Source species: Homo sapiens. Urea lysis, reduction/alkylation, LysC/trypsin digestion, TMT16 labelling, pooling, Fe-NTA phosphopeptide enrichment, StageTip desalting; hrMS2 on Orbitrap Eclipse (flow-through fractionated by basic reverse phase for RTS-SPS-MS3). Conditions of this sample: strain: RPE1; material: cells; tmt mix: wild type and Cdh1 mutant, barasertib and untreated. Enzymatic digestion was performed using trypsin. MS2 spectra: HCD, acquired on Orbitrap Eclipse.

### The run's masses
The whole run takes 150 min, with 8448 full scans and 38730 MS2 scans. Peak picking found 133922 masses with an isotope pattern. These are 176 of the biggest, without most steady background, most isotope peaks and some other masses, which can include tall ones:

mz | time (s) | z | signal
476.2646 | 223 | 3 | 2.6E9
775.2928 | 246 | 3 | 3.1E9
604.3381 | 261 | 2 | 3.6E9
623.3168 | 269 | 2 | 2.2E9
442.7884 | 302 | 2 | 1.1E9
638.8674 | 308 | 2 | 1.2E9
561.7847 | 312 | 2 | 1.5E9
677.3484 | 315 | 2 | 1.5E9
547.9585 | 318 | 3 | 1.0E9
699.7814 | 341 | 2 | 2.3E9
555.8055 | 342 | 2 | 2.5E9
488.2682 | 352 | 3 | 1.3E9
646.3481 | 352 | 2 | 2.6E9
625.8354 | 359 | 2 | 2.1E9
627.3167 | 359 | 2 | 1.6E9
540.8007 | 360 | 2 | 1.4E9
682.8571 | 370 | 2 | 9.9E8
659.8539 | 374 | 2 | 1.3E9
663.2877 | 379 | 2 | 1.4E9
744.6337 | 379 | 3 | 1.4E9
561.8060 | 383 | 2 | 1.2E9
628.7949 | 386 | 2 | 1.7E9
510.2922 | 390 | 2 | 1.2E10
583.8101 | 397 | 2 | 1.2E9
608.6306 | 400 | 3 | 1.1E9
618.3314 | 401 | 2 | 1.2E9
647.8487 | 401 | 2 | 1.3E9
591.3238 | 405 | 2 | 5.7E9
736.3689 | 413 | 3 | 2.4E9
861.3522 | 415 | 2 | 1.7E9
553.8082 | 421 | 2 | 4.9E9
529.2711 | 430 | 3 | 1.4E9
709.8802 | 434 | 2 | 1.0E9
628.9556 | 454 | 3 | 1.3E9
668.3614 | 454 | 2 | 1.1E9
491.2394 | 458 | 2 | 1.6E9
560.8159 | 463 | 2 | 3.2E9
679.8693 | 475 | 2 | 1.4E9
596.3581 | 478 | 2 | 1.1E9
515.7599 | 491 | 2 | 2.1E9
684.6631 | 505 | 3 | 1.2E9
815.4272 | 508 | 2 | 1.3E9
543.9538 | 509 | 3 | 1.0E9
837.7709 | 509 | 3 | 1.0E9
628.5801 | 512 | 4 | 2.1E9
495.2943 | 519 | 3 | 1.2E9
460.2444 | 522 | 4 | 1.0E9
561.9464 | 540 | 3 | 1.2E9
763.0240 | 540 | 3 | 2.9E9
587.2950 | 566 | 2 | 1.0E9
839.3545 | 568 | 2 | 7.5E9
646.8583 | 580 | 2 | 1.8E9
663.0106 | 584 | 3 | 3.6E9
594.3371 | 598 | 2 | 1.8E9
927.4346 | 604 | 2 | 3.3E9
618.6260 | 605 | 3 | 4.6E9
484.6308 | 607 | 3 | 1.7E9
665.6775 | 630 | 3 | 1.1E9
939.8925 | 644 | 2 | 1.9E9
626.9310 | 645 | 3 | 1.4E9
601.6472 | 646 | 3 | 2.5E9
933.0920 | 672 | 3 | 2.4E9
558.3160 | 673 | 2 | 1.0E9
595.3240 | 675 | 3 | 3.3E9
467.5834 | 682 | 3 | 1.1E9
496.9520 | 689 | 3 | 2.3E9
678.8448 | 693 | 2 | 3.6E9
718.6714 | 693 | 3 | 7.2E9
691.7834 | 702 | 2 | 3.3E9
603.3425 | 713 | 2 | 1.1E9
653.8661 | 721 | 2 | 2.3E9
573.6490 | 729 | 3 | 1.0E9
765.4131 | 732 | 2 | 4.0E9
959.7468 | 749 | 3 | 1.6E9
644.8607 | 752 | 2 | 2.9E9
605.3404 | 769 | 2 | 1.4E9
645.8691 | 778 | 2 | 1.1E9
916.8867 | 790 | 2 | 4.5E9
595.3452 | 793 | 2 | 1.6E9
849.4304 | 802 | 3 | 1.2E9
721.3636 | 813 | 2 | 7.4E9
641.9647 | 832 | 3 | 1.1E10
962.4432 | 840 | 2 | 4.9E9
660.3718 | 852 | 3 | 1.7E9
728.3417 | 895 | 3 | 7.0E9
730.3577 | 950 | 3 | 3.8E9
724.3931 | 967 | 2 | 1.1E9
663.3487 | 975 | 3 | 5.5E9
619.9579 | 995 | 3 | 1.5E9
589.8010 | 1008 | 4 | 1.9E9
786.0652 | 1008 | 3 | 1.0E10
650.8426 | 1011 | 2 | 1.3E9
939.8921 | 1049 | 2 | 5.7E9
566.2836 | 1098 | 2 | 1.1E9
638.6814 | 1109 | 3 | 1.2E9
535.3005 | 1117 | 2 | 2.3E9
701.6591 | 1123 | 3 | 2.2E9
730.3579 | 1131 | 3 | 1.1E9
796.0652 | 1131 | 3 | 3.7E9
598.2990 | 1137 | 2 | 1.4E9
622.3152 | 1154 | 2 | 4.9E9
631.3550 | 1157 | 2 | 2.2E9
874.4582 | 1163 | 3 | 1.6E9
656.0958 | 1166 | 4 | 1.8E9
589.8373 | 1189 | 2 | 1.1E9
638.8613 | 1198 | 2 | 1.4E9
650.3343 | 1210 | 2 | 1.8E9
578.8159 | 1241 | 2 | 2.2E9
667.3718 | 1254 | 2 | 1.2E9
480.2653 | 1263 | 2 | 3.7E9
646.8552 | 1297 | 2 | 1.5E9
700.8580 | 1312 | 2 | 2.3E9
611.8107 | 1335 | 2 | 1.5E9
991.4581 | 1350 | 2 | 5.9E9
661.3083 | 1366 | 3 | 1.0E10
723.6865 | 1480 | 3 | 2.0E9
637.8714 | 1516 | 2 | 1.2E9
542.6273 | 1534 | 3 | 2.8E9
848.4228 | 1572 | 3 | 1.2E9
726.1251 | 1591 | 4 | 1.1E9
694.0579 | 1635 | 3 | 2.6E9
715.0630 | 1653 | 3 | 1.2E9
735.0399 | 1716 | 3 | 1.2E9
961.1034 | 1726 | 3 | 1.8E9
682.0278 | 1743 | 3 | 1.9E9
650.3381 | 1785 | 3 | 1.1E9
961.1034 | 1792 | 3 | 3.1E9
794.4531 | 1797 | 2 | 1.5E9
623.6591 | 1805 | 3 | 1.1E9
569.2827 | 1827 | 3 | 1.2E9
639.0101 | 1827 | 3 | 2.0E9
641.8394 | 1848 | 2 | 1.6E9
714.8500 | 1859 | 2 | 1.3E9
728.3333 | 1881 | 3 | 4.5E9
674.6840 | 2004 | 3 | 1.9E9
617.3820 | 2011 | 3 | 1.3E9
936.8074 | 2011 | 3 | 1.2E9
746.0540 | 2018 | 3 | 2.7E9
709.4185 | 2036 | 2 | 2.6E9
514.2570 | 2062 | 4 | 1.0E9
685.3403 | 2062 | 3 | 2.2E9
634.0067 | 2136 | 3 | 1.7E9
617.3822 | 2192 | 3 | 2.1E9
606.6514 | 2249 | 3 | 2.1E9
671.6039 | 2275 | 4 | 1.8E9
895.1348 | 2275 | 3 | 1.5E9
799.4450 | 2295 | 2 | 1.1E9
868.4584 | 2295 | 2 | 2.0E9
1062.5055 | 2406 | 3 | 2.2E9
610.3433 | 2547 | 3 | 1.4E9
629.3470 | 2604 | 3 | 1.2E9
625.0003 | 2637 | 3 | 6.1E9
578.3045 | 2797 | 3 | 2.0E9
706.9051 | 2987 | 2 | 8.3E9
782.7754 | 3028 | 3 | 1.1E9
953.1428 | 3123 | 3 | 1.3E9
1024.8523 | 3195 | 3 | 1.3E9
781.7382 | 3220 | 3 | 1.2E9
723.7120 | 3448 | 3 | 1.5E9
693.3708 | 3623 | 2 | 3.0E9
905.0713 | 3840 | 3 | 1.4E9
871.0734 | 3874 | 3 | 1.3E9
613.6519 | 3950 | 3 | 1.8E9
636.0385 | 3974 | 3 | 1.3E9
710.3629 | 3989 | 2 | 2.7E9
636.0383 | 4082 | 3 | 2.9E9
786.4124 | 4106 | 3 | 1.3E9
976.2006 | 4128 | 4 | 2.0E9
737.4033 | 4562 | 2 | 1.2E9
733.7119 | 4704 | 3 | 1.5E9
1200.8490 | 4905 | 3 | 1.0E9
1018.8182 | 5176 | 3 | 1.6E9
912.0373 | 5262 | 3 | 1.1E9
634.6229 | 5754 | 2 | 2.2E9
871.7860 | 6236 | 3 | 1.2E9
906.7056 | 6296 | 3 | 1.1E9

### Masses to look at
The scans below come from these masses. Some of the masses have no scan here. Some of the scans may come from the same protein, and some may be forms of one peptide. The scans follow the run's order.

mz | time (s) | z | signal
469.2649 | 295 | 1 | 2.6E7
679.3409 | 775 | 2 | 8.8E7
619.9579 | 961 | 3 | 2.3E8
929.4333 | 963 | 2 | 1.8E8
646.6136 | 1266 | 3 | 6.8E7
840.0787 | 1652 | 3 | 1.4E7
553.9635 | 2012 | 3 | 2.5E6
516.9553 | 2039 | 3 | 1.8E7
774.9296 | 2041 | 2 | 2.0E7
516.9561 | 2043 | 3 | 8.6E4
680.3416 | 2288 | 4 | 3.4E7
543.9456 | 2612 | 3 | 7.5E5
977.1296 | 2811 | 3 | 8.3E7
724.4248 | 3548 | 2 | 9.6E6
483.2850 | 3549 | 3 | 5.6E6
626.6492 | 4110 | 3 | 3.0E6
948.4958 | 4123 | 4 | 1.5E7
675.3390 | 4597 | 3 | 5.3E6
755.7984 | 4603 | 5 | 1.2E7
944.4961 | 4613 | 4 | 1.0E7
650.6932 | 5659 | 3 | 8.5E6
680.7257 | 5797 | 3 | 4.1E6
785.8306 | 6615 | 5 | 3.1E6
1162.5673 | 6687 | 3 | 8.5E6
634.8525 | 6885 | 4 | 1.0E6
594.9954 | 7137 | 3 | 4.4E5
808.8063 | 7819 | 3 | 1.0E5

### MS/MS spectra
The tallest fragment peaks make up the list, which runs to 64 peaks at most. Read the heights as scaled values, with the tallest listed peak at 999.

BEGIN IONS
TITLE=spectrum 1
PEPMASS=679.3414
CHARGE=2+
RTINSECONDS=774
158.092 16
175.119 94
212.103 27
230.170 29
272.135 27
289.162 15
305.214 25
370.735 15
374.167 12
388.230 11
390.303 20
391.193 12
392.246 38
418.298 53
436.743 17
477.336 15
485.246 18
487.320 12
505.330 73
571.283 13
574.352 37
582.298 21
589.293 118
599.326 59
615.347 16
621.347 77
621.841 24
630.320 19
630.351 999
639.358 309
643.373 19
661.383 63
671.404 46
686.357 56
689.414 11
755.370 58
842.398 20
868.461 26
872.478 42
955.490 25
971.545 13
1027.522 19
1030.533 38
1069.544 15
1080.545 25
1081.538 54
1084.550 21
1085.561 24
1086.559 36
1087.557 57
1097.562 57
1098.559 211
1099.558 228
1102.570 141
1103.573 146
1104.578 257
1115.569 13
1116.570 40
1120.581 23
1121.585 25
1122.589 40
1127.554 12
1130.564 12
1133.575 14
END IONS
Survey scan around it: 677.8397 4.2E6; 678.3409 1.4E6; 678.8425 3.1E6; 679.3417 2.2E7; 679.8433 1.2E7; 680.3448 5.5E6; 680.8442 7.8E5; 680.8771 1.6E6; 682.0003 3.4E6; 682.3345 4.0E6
Peak annotations: precursor-98^2 at 630.351 | y1 at 175.119 | b2 at 505.330 | b4-98 at 661.383 | y5 at 599.326 | y6 at 686.357 | b6-98 at 872.478 | b1 at 392.246 | b3-98 at 574.352 | int(PN) at 212.103 | y2-17 at 272.135 | y8-98 at 868.461 | tag ion at 305.214 | y5-17 at 582.298 | y4-17 at 485.246 | y1-17 at 158.092 | y2 at 289.162 | a2 at 477.336 | b7-98 at 971.545 | b2-18 at 487.320 | y3 at 388.230
Peptide matches:
#1 [+304.2071]-SIS[+79.9663]SPNVNR (95%)

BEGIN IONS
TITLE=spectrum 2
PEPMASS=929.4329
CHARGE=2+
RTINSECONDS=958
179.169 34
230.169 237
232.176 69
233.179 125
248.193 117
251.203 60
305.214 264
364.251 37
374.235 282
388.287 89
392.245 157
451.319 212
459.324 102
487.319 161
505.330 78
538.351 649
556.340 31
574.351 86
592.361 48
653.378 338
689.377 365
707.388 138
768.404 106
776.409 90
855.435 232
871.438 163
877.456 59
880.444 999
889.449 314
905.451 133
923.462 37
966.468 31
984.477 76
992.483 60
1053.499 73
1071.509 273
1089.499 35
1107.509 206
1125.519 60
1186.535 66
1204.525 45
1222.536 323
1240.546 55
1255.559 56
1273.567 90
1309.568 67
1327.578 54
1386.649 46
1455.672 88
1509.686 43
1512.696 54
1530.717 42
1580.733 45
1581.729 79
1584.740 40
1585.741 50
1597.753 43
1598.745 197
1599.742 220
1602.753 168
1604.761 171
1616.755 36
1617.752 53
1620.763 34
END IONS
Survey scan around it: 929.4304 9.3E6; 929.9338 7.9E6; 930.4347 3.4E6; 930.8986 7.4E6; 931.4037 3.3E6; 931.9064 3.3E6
Peak annotations: precursor-98^2 at 880.444 | y2 at 538.351 | b4-18 at 689.377 | y3 at 653.378 | b9-98 at 1222.536 | tag ion at 305.214 | y5 at 855.435 | y1 at 451.319 | b8-98 at 1107.509 | b2-18 at 487.319 | b1 at 392.245 | b4 at 707.388 | b6-98 at 905.451 | y4 at 768.404 | b5-98 at 776.409 | b3-18 at 574.351 | b2 at 505.330 | y6 at 984.477 | y7-98 at 1053.499 | b10-98 at 1309.568 | b7-98 at 992.483 | y9-98 at 1255.559 | b3 at 592.361 | a1 at 364.251 | y6-18 at 966.468
Peptide matches:
#1 [+304.2071]-SLSDS[+79.9663]ESDDSK[+304.2071] (75%)
#2 [+304.2071]-SLS[+79.9663]DSESDDSK[+304.2071] (15%)
#3 [+304.2071]-S[+79.9663]LSDSESDDSK[+304.2071] (5%)

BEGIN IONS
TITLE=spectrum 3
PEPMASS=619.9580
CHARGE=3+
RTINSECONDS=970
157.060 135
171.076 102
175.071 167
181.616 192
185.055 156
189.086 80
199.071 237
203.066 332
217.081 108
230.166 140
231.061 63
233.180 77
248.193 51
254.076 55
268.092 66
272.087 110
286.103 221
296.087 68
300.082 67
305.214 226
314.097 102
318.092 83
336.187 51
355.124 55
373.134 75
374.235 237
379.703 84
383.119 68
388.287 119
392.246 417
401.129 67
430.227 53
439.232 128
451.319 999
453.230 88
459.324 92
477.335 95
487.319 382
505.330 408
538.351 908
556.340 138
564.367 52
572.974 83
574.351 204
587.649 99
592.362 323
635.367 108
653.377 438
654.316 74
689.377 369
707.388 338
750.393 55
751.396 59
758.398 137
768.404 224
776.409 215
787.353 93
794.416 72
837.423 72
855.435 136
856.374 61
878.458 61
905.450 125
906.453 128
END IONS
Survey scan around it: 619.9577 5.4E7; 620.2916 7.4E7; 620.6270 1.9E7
Peak annotations: y1 at 451.319 | y2 at 538.351 | y3 at 653.377 | b1 at 392.246 | b2 at 505.330 | b2-18 at 487.319 | b4-18 at 689.377 | b4 at 707.388 | int(SD) at 203.066 | b3 at 592.362 | int(ES-18) at 199.071 | tag ion at 305.214 | y4 at 768.404 | b5-98 at 776.409 | b3-18 at 574.351 | int(SD-28) at 175.071 | int(SD-18) at 185.055 | y5 at 855.435 | b6-98+i at 906.453 | b6-98 at 905.450 | y3-18 at 635.367 | int(ES) at 217.081 | a2 at 477.335 | int(SDD) at 318.092 | int(ES-28) at 189.086 | y5-18 at 837.423 | int(SDD-18) at 300.082 | int(DD) at 231.061 | b5-18 at 856.374 | y4-18 at 750.393 | a3 at 564.367
Peptide matches:
#1 [+304.2071]-SLSDS[+79.9663]ESDDSK[+304.2071] (75%)
#2 [+304.2071]-SLS[+79.9663]DSESDDSK[+304.2071] (15%)

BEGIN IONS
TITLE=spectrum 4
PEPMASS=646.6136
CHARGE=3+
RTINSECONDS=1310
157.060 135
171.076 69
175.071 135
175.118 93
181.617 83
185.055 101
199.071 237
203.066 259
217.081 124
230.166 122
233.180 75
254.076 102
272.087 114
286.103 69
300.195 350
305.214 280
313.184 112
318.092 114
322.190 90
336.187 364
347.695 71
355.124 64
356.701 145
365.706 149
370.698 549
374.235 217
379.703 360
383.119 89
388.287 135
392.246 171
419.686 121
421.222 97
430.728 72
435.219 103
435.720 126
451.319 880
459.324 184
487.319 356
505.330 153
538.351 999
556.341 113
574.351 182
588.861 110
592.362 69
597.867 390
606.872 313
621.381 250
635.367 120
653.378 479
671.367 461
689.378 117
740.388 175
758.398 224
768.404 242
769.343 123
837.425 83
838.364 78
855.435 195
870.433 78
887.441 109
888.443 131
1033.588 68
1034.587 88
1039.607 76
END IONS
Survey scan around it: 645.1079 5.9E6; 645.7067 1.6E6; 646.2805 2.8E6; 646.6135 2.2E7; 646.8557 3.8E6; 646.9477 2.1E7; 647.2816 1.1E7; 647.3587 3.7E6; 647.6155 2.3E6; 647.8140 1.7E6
Peak annotations: y2 at 538.351 | y1 at 451.319 | y3 at 653.378 | b2-18 at 487.319 | tag ion at 305.214 | y4 at 768.404 | y5 at 855.435 | b3-98 at 574.351 | b1 at 392.246 | b2 at 505.330 | b4-18 at 769.343 | y3-18 at 635.367 | b4-98 at 689.378 | int(SDD) at 318.092 | y5-18 at 837.425
Peptide matches:
#1 [+304.2071]-SLS[+79.9663]DS[+79.9663]ESDDSK[+304.2071] (85%)
#2 [+304.2071]-SLSDS[+79.9663]ES[+79.9663]DDSK[+304.2071] (10%)

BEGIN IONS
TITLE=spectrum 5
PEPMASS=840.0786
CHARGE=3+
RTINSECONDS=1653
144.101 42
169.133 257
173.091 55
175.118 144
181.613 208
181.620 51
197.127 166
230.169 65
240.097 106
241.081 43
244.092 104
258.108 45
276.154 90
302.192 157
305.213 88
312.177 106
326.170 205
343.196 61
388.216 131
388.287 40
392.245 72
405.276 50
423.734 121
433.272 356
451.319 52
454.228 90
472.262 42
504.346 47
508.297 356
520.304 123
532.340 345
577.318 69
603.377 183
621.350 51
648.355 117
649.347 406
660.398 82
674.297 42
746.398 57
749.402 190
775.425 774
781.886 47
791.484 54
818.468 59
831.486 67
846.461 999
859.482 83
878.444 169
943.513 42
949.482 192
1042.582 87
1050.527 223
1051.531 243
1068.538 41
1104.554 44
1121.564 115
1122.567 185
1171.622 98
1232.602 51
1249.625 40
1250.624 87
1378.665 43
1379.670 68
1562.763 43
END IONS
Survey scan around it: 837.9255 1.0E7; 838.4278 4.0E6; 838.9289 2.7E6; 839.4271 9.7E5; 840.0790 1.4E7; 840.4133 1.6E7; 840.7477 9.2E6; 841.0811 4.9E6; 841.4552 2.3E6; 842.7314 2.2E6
Peak annotations: b6 at 846.461 | b5 at 775.425 | y4 at 508.297 | b1 at 433.272 | b2 at 532.340 | int(PV-28) at 169.133 | y10-98+i at 1051.531 | y10-98 at 1050.527 | int(PVE) at 326.170 | y9-98 at 949.482 | y7-98 at 749.402 | b3 at 603.377 | y8-98 at 878.444 | int(PV) at 197.127 | y1 at 175.118 | y6-98 at 648.355 | y11-98 at 1121.564 | y2 at 312.177 | int(EQ-18) at 240.097 | int(AGD) at 244.092 | b9 at 1171.622 | int(PVEQ) at 454.228 | tag ion at 305.213 | b8 at 1042.582 | b4 at 660.398 | y5-98 at 577.318 | y13-98+i at 1379.670 | a6 at 818.468 | int(AT) at 173.091 | a1 at 405.276 | a2 at 504.346 | int(EQ) at 258.108 | y13-98 at 1378.665 | b7 at 943.513 | y12-98 at 1249.625
Peptide matches:
#1 [+304.2071]-QVAGDAPVEQATAETAS[+79.9663]PVHR (99%)

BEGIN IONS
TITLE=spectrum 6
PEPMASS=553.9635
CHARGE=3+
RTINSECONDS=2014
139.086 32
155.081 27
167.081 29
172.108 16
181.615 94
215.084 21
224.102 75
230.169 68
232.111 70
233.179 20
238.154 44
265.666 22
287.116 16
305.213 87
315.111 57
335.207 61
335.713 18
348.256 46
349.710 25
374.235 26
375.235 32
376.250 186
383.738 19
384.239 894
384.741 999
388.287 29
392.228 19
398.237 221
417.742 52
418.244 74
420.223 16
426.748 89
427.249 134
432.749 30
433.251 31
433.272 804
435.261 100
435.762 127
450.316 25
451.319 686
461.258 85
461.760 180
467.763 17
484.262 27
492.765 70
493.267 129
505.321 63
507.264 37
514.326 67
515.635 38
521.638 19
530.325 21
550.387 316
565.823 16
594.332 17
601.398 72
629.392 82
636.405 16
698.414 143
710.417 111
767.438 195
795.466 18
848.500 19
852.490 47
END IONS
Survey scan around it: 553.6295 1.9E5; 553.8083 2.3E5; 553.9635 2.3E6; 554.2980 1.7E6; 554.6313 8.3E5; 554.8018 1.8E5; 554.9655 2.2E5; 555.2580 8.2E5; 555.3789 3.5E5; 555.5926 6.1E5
Peak annotations: b2 at 433.272 | y1 at 451.319 | y2 at 550.387 | y4 at 767.438 | b1 at 376.250 | b5-98 at 698.414 | y3 at 710.417 | tag ion at 305.213 | b4 at 629.392 | a4 at 601.398 | int(PGC[+57.0215]) at 315.111 | b7-98 at 852.490 | a1 at 348.256 | y5^2+i at 433.251 | y5^2 at 432.749 | b3 at 530.325 | b6-98 at 795.466
Peptide matches:
#1 [+304.2071]-AGPVS[+79.9663]PGC[+57.0215]VK[+304.2071] (99%)

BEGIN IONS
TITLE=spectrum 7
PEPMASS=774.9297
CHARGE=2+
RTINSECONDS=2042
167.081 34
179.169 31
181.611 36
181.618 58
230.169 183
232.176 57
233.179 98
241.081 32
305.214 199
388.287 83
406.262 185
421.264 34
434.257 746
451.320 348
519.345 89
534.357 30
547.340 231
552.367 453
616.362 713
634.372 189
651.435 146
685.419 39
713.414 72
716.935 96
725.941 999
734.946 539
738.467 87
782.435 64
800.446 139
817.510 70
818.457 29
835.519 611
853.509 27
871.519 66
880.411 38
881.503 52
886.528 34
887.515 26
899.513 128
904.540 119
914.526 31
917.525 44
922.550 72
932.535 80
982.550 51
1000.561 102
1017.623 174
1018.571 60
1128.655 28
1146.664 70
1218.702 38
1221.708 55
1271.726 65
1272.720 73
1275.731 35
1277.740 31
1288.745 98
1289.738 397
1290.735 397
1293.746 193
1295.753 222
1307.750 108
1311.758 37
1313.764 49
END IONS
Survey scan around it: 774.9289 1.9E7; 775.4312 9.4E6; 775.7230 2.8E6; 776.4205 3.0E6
Peak annotations: precursor-98^2 at 725.941 | b1 at 434.257 | b3-98 at 616.362 | y5 at 835.519 | y2 at 552.367 | y1 at 451.320 | b2 at 547.340 | tag ion at 305.214 | a1 at 406.262 | y7-98 at 1017.623 | y3 at 651.435 | b5-98 at 800.446 | b6-98 at 899.513 | y6-98 at 904.540 | b7-98 at 1000.561 | a2 at 519.345 | y4 at 738.467 | b4-98 at 713.414 | y5-18 at 817.510 | b5-18 at 880.411 | y2-18 at 534.357
Peptide matches:
#1 [+304.2071]-EIS[+79.9663]PSVTK[+304.2071] (99%)

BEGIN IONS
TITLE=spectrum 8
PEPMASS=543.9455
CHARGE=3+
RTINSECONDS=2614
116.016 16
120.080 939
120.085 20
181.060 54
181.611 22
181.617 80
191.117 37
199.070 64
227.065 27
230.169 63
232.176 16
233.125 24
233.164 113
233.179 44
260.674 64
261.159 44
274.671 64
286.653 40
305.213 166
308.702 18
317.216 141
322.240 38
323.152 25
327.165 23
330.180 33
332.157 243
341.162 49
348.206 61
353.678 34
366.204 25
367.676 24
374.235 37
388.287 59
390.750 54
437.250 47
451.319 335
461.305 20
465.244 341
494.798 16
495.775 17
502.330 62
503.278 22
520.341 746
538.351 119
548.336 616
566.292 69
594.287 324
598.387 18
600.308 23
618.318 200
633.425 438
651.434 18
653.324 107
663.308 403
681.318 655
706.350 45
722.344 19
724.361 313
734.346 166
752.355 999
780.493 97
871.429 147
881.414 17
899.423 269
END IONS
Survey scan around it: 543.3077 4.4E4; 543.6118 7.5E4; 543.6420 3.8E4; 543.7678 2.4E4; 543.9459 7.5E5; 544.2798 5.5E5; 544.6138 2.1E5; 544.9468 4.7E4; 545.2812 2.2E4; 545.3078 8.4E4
Peak annotations: b4 at 752.355 | imm. F at 120.080 | y2-98 at 520.341 | b3 at 681.318 | y3-98 at 633.425 | b3-18 at 663.308 | b1 at 465.244 | y1 at 451.319 | b2 at 594.287 | a4 at 724.361 | b5 at 899.423 | y2 at 618.318 | b4-18 at 734.346 | tag ion at 305.213 | a5 at 871.429 | y3-98^2 at 317.216 | int(FL-28) at 233.164 | a3 at 653.324 | y4-98 at 780.493 | a2 at 566.292 | y2-98^2 at 260.674 | y4-98^2 at 390.750 | a1 at 437.250 | int(FL) at 261.159 | y3^2 at 366.204 | y2-18 at 600.308 | b5-18 at 881.414
Peptide matches:
#1 [+304.2071]-C[+57.0215]ESAFLS[+79.9663]K[+304.2071] (99%)

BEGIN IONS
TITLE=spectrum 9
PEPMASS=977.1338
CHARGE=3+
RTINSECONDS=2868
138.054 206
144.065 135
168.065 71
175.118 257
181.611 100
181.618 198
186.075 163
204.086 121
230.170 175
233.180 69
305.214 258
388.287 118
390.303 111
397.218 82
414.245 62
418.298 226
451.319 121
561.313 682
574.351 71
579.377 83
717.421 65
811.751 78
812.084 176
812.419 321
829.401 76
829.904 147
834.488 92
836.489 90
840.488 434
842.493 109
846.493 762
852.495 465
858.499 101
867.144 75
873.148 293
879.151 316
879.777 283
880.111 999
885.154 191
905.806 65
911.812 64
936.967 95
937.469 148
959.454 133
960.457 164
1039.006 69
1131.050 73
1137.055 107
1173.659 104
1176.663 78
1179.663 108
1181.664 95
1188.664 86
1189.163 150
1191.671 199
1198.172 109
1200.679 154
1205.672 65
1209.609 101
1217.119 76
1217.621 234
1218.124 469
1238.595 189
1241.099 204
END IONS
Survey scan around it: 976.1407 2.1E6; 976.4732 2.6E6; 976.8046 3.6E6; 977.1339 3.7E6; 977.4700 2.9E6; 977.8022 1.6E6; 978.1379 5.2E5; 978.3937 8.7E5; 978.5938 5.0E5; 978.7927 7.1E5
Peak annotations: no ion series assigned
Peptide matches: unassigned

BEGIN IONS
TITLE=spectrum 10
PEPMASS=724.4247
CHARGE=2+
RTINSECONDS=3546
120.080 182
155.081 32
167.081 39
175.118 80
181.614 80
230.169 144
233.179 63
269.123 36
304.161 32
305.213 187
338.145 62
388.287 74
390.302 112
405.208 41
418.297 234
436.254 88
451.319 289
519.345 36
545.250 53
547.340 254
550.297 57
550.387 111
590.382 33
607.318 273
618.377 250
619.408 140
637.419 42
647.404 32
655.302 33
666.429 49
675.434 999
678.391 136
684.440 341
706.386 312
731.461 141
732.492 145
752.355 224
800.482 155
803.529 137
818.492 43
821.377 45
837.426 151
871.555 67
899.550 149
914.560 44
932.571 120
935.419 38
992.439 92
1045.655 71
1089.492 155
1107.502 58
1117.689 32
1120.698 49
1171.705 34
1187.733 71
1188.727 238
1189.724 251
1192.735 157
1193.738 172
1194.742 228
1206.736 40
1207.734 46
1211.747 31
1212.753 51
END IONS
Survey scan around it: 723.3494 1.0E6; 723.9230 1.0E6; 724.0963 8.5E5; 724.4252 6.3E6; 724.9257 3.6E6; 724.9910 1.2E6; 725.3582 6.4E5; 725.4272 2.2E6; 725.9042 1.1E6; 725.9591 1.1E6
Peak annotations: precursor-98^2 at 675.434 | y1 at 451.319 | b2 at 547.340 | b3 at 618.377 | b1 at 418.297 | tag ion at 305.213 | b5-98 at 800.482 | b6-98 at 899.550 | y4-98 at 732.492 | b4 at 731.461 | y3-98 at 619.408 | y5-98 at 803.529 | y6-98 at 932.571 | a1 at 390.302 | y2 at 550.387 | a2 at 519.345 | a3 at 590.382
Peptide matches:
#1 [+304.2071]-LEALS[+79.9663]VK[+304.2071] (99%)

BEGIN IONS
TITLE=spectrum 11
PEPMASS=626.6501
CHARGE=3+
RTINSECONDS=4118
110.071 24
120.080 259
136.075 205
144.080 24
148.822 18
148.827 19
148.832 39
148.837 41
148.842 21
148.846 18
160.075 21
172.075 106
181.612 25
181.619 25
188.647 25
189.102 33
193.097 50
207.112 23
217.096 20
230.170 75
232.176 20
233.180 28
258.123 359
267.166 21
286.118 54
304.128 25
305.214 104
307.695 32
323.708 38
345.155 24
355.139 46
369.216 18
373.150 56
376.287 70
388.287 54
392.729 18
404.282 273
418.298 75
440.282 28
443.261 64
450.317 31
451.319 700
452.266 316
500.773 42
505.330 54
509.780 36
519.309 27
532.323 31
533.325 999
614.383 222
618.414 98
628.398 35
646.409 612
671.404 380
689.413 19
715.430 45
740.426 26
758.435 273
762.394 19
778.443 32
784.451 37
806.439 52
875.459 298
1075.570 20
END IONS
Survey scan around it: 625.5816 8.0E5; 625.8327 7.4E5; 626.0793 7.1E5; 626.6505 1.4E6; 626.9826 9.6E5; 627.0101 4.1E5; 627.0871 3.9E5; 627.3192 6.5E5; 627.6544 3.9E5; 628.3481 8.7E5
Peak annotations: b2 at 533.325 | y1 at 451.319 | b3 at 646.409 | y3 at 671.404 | b5-98 at 875.459 | y4 at 758.435 | b1 at 404.282 | imm. F at 120.080 | y2 at 614.383 | imm. Y at 136.075 | tag ion at 305.214 | a3 at 618.414 | a1 at 376.287 | a2 at 505.330 | b4 at 806.439 | b3-18 at 628.398 | a4 at 778.443 | y2^2 at 307.695 | y4-18 at 740.426
Peptide matches:
#1 [+304.2071]-VELC[+57.0215]S[+79.9663]FSGYK[+304.2071] (99%)

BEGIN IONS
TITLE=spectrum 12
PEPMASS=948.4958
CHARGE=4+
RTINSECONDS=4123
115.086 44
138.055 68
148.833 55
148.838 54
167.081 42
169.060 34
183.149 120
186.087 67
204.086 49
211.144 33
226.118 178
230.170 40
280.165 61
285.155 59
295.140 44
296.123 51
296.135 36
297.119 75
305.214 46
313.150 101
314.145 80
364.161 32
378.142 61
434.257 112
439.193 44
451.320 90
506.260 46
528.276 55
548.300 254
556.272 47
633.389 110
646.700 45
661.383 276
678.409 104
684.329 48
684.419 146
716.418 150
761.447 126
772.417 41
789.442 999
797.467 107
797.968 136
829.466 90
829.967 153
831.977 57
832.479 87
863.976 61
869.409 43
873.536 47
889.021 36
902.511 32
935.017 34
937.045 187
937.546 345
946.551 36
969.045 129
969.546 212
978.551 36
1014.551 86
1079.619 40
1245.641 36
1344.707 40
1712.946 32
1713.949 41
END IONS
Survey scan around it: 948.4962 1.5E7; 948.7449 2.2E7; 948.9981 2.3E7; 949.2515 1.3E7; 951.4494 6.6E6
Peak annotations: b4 at 789.442 | b3 at 661.383 | b2 at 548.300 | y14-98^2+i at 969.546 | int(QP) at 226.118 | y11^2+i at 829.967 | y9^2 at 716.418 | y9-64^2 at 684.419 | y11-64^2+i at 797.968 | y14-98^2 at 969.045 | a4 at 761.447 | int(PI-28) at 183.149 | b1 at 434.257 | a3 at 633.389 | y11-64^2 at 797.467 | int(PQS) at 313.150 | y11^2 at 829.466 | y1 at 451.320 | b6 at 1014.551 | int(QGQ) at 314.145 | int(QG) at 186.087 | int(PIS[+79.9663]) at 378.142 | y12-98^2 at 863.976 | int(GVQ) at 285.155 | int(PQSSGV) at 556.272 | y5-64 at 873.536 | tag ion at 305.214 | int(PQS-18) at 295.140 | b4-17 at 772.417 | b10 at 1344.707 | b9 at 1245.641 | int(PI) at 211.144
Peptide matches:
#1 [+304.2071]-ENLQPQSSGVQGQVPIS[+79.9663]PEPLQRPEM[+15.9949]LK[+304.2071] (90%)

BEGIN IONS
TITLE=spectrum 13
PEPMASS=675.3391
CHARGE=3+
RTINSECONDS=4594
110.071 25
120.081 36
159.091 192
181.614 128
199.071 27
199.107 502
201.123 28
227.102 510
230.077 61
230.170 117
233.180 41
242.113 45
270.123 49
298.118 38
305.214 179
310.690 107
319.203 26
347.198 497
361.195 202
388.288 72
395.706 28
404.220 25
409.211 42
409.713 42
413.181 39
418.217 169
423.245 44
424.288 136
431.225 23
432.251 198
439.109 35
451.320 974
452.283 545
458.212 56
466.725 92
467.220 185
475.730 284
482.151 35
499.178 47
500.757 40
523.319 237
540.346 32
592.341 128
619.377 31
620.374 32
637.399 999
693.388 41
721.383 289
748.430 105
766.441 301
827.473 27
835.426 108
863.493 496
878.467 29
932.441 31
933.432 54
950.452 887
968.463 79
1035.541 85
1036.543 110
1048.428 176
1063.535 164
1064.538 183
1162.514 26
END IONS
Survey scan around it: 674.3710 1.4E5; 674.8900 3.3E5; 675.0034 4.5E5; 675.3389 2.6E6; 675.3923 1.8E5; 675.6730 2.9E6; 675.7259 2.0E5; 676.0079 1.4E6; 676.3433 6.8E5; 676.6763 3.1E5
Peak annotations: y2 at 637.399 | y1 at 451.320 | b6-98 at 950.452 | b1 at 452.283 | int(PE) at 227.102 | int(PE-28) at 199.107 | y4 at 863.493 | y3 at 766.441 | b4-98 at 721.383 | b2 at 523.319 | y4^2 at 432.251 | imm. W at 159.091 | b7-98+i at 1064.538 | tag ion at 305.214 | b6 at 1048.428 | b7-98 at 1063.535 | a1 at 424.288 | b3-98 at 592.341 | b5-98 at 835.426 | y2-17^2 at 310.690 | y3-18 at 748.430 | int(ND) at 230.077 | y4-18^2 at 423.245 | int(PEW) at 413.181 | imm. F at 120.081 | y2-17 at 620.374 | y2^2 at 319.203
Peptide matches:
#1 [+304.2071]-FAS[+79.9663]ENDLPEWK[+304.2071] (99%)

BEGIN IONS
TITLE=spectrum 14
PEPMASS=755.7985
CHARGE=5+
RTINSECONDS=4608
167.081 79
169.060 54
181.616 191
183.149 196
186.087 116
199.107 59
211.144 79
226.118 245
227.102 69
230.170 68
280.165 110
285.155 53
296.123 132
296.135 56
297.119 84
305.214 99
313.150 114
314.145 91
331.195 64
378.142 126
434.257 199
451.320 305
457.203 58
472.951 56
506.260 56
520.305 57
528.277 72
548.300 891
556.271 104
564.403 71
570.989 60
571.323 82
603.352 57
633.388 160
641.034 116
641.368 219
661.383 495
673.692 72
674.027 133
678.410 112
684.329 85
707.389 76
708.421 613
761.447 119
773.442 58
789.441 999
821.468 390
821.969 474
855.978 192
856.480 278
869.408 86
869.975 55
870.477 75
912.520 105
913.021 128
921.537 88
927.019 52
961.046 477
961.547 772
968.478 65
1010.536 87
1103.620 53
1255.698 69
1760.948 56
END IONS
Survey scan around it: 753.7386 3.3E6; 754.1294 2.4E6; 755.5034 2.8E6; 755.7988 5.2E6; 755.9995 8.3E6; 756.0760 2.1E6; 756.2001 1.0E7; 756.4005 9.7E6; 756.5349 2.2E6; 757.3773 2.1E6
Against scan 12, the neutral mass is about 16.00 Da lighter. Shared peaks include scan 12's b1, b2, b3, b4 and y1. Shifted by that mass, divided by the ion's charge: scan 12's y9^2 to 708.421, y11^2 to 821.468.
Peak annotations: b4 at 789.441 | b2 at 548.300 | y14-98^2+i at 961.547 | y9^2 at 708.421 | b3 at 661.383 | y14-98^2 at 961.046 | y11^2+i at 821.969 | y11^2 at 821.468 | y1 at 451.320 | y12-98^2+i at 856.480 | int(QP) at 226.118 | b1 at 434.257 | int(PI-28) at 183.149 | y12-98^2 at 855.978 | a3 at 633.388 | y14^3+i at 674.027 | y13-98^2+i at 913.021 | int(PIS[+79.9663]) at 378.142 | a4 at 761.447 | int(QG) at 186.087 | int(PQS) at 313.150 | y13-98^2 at 912.520 | int(PQSSGV) at 556.271 | tag ion at 305.214 | int(QGQ) at 314.145 | y5 at 921.537 | int(PI) at 211.144 | y14^3 at 673.692 | y2 at 564.403 | int(PE) at 227.102 | int(PE-28) at 199.107 | int(PQSSG) at 457.203 | y7^2 at 603.352 | a2 at 520.305 | int(GVQ) at 285.155
Peptide matches:
#1 [+304.2071]-ENLQPQSSGVQGQVPIS[+79.9663]PEPLQRPEMLK[+304.2071] (90%)

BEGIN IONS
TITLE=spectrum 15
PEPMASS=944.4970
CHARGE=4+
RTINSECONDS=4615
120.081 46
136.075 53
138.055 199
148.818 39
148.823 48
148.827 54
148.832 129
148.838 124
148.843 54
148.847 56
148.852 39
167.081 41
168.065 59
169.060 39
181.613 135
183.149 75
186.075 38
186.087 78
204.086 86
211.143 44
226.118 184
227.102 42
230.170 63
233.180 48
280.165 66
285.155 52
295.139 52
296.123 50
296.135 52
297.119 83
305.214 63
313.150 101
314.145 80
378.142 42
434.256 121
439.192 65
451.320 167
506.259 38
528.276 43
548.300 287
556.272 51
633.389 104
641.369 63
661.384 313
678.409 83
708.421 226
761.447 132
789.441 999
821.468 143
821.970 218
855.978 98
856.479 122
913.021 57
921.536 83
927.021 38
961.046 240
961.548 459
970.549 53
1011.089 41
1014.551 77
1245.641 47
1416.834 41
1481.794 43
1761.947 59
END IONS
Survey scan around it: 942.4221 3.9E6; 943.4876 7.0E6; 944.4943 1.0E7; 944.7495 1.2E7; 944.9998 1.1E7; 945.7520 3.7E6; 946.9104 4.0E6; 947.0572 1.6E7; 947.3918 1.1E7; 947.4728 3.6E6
The same neutral mass as scan 14, at another charge and at about the same time. Shared peaks include that scan's b1, b2, b3, b4, y1, y5, y9^2 and y11^2.
Peak annotations: b4 at 789.441 | y14-98^2+i at 961.548 | b3 at 661.384 | b2 at 548.300 | y14-98^2 at 961.046 | y9^2 at 708.421 | y11^2+i at 821.970 | int(QP) at 226.118 | y1 at 451.320 | y11^2 at 821.468 | a4 at 761.447 | y12-98^2+i at 856.479 | b1 at 434.256 | a3 at 633.389 | int(PQS) at 313.150 | y12-98^2 at 855.978 | y5 at 921.536 | int(QGQ) at 314.145 | int(QG) at 186.087 | b6 at 1014.551 | int(PI-28) at 183.149 | tag ion at 305.214 | int(PQS-18) at 295.139 | int(GVQ) at 285.155 | int(PQSSGV) at 556.272 | b9 at 1245.641 | int(PI) at 211.143 | int(PIS[+79.9663]) at 378.142 | int(PE) at 227.102
Peptide matches:
#1 [+304.2071]-ENLQPQSSGVQGQVPIS[+79.9663]PEPLQRPEMLK[+304.2071] (90%)

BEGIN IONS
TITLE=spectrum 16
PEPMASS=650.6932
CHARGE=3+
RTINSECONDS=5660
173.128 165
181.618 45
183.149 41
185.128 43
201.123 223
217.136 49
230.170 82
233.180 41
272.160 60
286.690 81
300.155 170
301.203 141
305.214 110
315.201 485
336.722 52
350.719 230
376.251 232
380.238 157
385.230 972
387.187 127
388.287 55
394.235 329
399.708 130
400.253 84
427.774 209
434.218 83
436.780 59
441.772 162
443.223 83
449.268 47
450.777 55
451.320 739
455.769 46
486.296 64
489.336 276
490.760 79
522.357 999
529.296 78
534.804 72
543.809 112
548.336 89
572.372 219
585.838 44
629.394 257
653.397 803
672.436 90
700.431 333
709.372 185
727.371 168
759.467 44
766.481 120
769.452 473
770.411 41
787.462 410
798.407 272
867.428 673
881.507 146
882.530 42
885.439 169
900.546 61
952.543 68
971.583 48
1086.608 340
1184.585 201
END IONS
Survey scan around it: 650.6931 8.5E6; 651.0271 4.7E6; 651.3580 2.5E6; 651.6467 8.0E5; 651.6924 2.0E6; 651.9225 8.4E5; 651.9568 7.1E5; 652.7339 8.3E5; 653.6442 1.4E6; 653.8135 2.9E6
Peak annotations: y2 at 522.357 | y3 at 653.397 | y1 at 451.320 | b6-18 at 867.428 | b6-98 at 787.462 | b9-98 at 1086.608 | b5-98 at 700.431 | b2 at 489.336 | b5 at 798.407 | b4-98 at 629.394 | b1 at 376.251 | int(SL) at 201.123 | b3-98 at 572.372 | b9 at 1184.585 | int(LAD) at 300.155 | b6 at 885.439 | b4 at 727.371 | int(SL-28) at 173.128 | y5 at 881.507 | int(SLAD) at 387.187 | y4 at 766.481 | tag ion at 305.214 | y6 at 952.543 | b7-98 at 900.546 | int(ASL) at 272.160 | b8-98 at 971.583 | int(LA) at 185.128 | a5 at 770.411
Peptide matches:
#1 [+304.2071]-AIT[+79.9663]GASLADIMAK[+304.2071] (99%)

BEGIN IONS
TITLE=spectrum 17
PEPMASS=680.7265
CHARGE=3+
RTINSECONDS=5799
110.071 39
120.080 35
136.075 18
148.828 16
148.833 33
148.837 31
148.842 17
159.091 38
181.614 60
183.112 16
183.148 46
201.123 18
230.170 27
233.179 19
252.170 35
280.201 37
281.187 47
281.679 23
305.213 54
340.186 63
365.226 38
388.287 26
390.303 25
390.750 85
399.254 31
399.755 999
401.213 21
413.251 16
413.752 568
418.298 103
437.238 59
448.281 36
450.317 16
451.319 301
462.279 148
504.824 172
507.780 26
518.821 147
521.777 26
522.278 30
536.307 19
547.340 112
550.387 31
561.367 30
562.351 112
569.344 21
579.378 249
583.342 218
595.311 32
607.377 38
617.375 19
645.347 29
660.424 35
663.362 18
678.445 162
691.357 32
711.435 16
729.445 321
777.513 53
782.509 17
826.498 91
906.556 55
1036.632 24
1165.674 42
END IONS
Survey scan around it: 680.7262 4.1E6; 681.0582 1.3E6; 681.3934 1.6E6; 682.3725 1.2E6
Peak annotations: b4-98 at 729.445 | y1 at 451.319 | y2 at 579.378 | y3 at 678.445 | y2-17 at 562.351 | b2 at 547.340 | b1 at 418.298 | b5-98 at 826.498 | int(PIE) at 340.186 | int(PPIE) at 437.238 | y5 at 906.556 | tag ion at 305.213 | y4 at 777.513 | b8-98 at 1165.674 | y8^2 at 607.377 | b3 at 660.424 | y2-18 at 561.367 | a1 at 390.303 | b7-98 at 1036.632 | y2-17^2 at 281.679 | int(PPIEV) at 536.307
Peptide matches:
#1 [+304.2071]-IELS[+79.9663]PPIEVVQK[+304.2071] (99%)

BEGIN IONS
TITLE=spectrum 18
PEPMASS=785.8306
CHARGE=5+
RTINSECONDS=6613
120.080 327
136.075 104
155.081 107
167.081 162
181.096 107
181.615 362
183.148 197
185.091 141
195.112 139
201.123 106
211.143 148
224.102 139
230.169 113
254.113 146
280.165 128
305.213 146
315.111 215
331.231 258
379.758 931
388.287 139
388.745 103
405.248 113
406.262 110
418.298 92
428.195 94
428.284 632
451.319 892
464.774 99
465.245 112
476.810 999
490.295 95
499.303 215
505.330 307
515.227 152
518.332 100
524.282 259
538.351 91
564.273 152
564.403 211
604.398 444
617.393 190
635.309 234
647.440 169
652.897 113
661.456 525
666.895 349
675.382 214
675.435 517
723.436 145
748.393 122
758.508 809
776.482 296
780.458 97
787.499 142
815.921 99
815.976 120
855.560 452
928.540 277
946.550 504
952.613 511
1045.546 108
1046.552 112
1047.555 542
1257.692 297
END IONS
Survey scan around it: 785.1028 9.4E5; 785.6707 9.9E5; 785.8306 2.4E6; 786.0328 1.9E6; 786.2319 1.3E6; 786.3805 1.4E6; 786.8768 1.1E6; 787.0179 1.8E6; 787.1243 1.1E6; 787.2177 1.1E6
Peak annotations: y6^2 at 476.810 | y4^2 at 379.758 | y1 at 451.319 | y4 at 758.508 | y5^2 at 428.284 | y3 at 661.456 | b4 at 675.435 | y6 at 952.613 | b7-98 at 946.550 | y5 at 855.560 | b3 at 604.398 | b2 at 505.330 | b5 at 776.482 | y3^2 at 331.231 | int(PGC[+57.0215]) at 315.111 | y2 at 564.403 | int(PL-28) at 183.148 | a4 at 647.440 | int(SP-18) at 167.081 | int(PGC[+57.0215]IS) at 515.227 | int(PL) at 211.143 | tag ion at 305.213 | int(SP) at 185.091 | int(PP) at 195.112 | int(PPPL) at 405.248 | b1 at 406.262 | int(PG) at 155.081 | int(IS) at 201.123 | int(PPPLI) at 518.332 | int(PGC[+57.0215]I) at 428.195
Peptide matches:
#1 [+304.2071]-TVVATST[+79.9663]PPPLINAQQASPGC[+57.0215]ISPSLPPPPLK[+304.2071] with an M+1 precursor (50%)
#2 [+304.2071]-TVVATS[+79.9663]TPPPLINAQQASPGC[+57.0215]ISPSLPPPPLK[+304.2071] with an M+1 precursor (35%)

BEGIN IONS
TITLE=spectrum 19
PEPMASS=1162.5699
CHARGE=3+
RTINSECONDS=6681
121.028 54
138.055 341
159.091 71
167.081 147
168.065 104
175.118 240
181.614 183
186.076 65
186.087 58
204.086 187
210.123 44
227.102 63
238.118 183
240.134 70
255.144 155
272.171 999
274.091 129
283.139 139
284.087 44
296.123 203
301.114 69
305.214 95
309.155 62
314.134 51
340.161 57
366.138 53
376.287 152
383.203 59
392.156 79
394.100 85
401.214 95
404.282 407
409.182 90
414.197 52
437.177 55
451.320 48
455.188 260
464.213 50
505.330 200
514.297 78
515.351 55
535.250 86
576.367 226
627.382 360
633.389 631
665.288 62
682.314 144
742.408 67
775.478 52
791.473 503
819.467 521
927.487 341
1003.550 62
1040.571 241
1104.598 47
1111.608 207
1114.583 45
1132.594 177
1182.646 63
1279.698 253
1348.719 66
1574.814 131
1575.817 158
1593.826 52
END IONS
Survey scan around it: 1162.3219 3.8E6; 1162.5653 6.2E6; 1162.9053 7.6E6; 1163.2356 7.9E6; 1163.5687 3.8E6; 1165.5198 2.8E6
Peak annotations: y2 at 272.171 | b4 at 633.389 | b5 at 819.467 | a5 at 791.473 | b1 at 404.282 | y5 at 627.382 | y8 at 927.487 | int(PGQGD) at 455.188 | y12 at 1279.698 | y9 at 1040.571 | y1 at 175.118 | b3 at 576.367 | y10 at 1111.608 | int(PSE-18) at 296.123 | b2 at 505.330 | b8 at 1132.594 | y15-98+i at 1575.817 | y2-17 at 255.144 | a1 at 376.287 | int(PGQ) at 283.139 | y15-98 at 1574.814 | tag ion at 305.214 | y3 at 401.214 | int(PES[+79.9663]) at 394.100 | y4 at 514.297 | imm. W at 159.091 | int(PAA) at 240.134 | int(QGD) at 301.114 | y6 at 742.408 | y13-98 at 1348.719 | int(EP) at 227.102 | y11 at 1182.646 | b7 at 1003.550 | y3-18 at 383.203 | int(GQ) at 186.087 | int(PGQG) at 340.161 | int(QGDL) at 414.197 | int(PSE) at 314.134 | a8 at 1104.598 | b8-18 at 1114.583
Peptide matches:
#1 [+304.2071]-VTAGWPSEPGQGDLNPES[+79.9663]PAALGQDLLEPR (99%)

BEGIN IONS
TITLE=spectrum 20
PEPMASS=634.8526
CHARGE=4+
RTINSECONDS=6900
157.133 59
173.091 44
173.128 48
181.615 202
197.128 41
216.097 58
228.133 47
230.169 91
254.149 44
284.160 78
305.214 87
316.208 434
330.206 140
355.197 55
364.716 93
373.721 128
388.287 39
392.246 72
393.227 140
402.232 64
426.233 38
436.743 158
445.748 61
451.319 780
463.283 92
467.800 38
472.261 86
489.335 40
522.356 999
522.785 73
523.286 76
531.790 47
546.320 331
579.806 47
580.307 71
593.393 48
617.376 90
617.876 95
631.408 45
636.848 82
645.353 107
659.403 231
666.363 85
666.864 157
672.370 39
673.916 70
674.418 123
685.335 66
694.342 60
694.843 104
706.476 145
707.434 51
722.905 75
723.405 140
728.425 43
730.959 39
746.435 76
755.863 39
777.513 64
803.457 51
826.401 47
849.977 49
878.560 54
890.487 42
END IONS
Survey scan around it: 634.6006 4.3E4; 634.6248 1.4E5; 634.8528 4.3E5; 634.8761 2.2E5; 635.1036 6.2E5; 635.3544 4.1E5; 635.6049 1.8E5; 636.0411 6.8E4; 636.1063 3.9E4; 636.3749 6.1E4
Peak annotations: y2 at 522.356 | y1 at 451.319 | b3-98 at 546.320 | b4-98 at 659.403 | y4 at 706.476 | b2 at 463.283 | tag ion at 305.214 | b5-98 at 746.435 | b1 at 392.246 | y5 at 777.513 | int(TN) at 216.097 | y6 at 878.560 | b6-98 at 803.457 | int(NL) at 228.133 | b5-18 at 826.401 | int(AT) at 173.091 | b7-98 at 890.487
Peptide matches:
#1 [+304.2071]-SAT[+79.9663]LSGSATNLASLTAALAK[+304.2071] (98%)

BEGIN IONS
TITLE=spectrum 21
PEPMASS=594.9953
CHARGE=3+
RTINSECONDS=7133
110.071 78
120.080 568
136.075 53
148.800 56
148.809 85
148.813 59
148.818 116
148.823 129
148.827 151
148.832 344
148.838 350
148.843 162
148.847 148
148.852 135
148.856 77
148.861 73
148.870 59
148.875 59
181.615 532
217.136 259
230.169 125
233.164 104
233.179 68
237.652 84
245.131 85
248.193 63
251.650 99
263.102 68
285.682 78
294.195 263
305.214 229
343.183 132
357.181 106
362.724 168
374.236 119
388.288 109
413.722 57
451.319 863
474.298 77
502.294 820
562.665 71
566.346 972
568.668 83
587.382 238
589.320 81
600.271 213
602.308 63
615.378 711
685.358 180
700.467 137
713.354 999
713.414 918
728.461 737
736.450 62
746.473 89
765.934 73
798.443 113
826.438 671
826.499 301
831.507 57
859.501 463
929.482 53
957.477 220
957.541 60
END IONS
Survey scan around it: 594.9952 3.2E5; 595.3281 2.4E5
Peak annotations: b3 at 713.354 | y2 at 566.346 | y3 at 713.414 | y1 at 451.319 | b2-98 at 502.294 | b4-98 at 728.461 | b3-98 at 615.378 | b4 at 826.438 | imm. F at 120.080 | b5-98 at 859.501 | y4 at 826.499 | int(LM-28) at 217.136 | tag ion at 305.214 | b5 at 957.477 | b2 at 600.271 | a3 at 685.358 | a4 at 798.443 | int(LM) at 245.131 | precursor-17^3 at 589.320 | int(FD) at 263.102 | y5 at 957.541 | a5 at 929.482
Peptide matches:
#1 [+304.2071]-S[+79.9663]QLLMLFDK[+304.2071] (99%)

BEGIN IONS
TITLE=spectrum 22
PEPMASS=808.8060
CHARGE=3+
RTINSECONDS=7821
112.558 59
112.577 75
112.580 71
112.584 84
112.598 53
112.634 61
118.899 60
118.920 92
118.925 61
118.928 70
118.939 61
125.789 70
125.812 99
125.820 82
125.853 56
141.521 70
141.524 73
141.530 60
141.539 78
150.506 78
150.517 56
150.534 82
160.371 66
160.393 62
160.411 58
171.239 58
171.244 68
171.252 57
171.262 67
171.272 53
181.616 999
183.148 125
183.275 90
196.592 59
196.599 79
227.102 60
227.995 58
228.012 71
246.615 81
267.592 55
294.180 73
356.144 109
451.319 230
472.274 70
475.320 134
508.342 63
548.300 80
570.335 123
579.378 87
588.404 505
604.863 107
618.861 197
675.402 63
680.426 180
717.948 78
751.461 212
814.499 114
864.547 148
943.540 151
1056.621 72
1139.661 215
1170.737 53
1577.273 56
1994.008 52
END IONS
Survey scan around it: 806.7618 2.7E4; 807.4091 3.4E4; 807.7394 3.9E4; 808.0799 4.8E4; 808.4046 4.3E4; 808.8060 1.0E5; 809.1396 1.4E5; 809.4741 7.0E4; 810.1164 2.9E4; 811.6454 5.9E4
Peak annotations: b3 at 588.404 | y1 at 451.319 | b8-98 at 1139.661 | y4 at 751.461 | y3 at 680.426 | b6 at 943.540 | y5 at 864.547 | b2 at 475.320 | b5 at 814.499 | int(PEE) at 356.144 | y2 at 579.378 | b7 at 1056.621 | y8-17 at 1170.737
Peptide matches:
#1 [+304.2071]-GLLPEELT[+79.9663]PLILATQK[+304.2071] (99%)

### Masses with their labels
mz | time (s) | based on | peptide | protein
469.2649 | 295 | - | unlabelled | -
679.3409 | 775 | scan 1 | [+304.2071]-SIS[+79.9663]SPNVNR | KIF13B
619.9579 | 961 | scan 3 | [+304.2071]-SLSDS[+79.9663]ESDDSK[+304.2071] (site uncertain) | CBX3
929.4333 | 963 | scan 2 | [+304.2071]-SLSDS[+79.9663]ESDDSK[+304.2071] (site uncertain) | CBX3
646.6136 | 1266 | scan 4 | [+304.2071]-SLS[+79.9663]DS[+79.9663]ESDDSK[+304.2071] (site uncertain) | CBX3
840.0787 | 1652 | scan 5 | [+304.2071]-QVAGDAPVEQATAETAS[+79.9663]PVHR | RREB1
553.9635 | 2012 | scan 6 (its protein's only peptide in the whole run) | [+304.2071]-AGPVS[+79.9663]PGC[+57.0215]VK[+304.2071] | PARP10 (rests on one peptide)
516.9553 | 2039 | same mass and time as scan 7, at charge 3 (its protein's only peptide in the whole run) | [+304.2071]-EIS[+79.9663]PSVTK[+304.2071] | RYBP (rests on one peptide)
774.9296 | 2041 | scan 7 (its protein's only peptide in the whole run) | [+304.2071]-EIS[+79.9663]PSVTK[+304.2071] | RYBP (rests on one peptide)
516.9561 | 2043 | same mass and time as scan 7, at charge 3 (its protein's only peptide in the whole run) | [+304.2071]-EIS[+79.9663]PSVTK[+304.2071] | RYBP (rests on one peptide)
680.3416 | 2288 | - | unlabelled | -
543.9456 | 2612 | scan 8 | [+304.2071]-C[+57.0215]ESAFLS[+79.9663]K[+304.2071] | RPL24
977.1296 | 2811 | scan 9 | unlabelled | -
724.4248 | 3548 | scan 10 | [+304.2071]-LEALS[+79.9663]VK[+304.2071] | RANBP1 (or a close relative)
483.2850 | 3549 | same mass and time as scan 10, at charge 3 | [+304.2071]-LEALS[+79.9663]VK[+304.2071] | RANBP1 (or a close relative)
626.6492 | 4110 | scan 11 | [+304.2071]-VELC[+57.0215]S[+79.9663]FSGYK[+304.2071] | RPL24
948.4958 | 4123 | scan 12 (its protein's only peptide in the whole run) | [+304.2071]-ENLQPQSSGVQGQVPIS[+79.9663]PEPLQRPEM[+15.9949]LK[+304.2071] | CUEDC2 (rests on one peptide)
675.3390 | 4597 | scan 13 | [+304.2071]-FAS[+79.9663]ENDLPEWK[+304.2071] | RANBP1
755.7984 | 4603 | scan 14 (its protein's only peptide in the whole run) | [+304.2071]-ENLQPQSSGVQGQVPIS[+79.9663]PEPLQRPEMLK[+304.2071] | CUEDC2 (rests on one peptide)
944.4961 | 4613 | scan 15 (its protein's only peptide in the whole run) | [+304.2071]-ENLQPQSSGVQGQVPIS[+79.9663]PEPLQRPEMLK[+304.2071] | CUEDC2 (rests on one peptide)
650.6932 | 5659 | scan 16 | [+304.2071]-AIT[+79.9663]GASLADIMAK[+304.2071] | RPL24
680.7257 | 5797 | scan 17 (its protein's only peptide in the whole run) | [+304.2071]-IELS[+79.9663]PPIEVVQK[+304.2071] | REST (rests on one peptide)
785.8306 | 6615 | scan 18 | [+304.2071]-TVVATST[+79.9663]PPPLINAQQASPGC[+57.0215]ISPSLPPPPLK[+304.2071] with an M+1 precursor (site uncertain) | RREB1
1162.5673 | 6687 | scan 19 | [+304.2071]-VTAGWPSEPGQGDLNPES[+79.9663]PAALGQDLLEPR | RREB1
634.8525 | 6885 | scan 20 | [+304.2071]-SAT[+79.9663]LSGSATNLASLTAALAK[+304.2071] | KIF13B
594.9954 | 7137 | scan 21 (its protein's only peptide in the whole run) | [+304.2071]-S[+79.9663]QLLMLFDK[+304.2071] | NPRL3 (rests on one peptide)
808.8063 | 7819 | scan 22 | [+304.2071]-GLLPEELT[+79.9663]PLILATQK[+304.2071] | ETFA

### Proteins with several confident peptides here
- Scans 1 and 20: 2 peptides of Kinesin-like protein KIF13B (KIF13B, Q9NQT8). These scans cover residues 1379-1387 and 1791-1810 of its 1826 residues.
- Scans 5, 18 and 19: 3 peptides of Ras-responsive element-binding protein 1 (RREB1, Q92766). These scans cover residues 517-548, 1304-1324 and 1636-1665 of its 1687 residues.
- Scans 8, 11 and 16: 3 peptides of Large ribosomal subunit protein eL24 (RPL24, P83731). These scans cover residues 3-12, 36-43 and 81-93 of its 157 residues.
- Scans 10 and 13: 2 peptides of Ran-specific GTPase-activating protein (RANBP1, P43487). These scans cover residues 58-68 and 184-190 of its 201 residues. 1 of the peptides could also come from a close relative.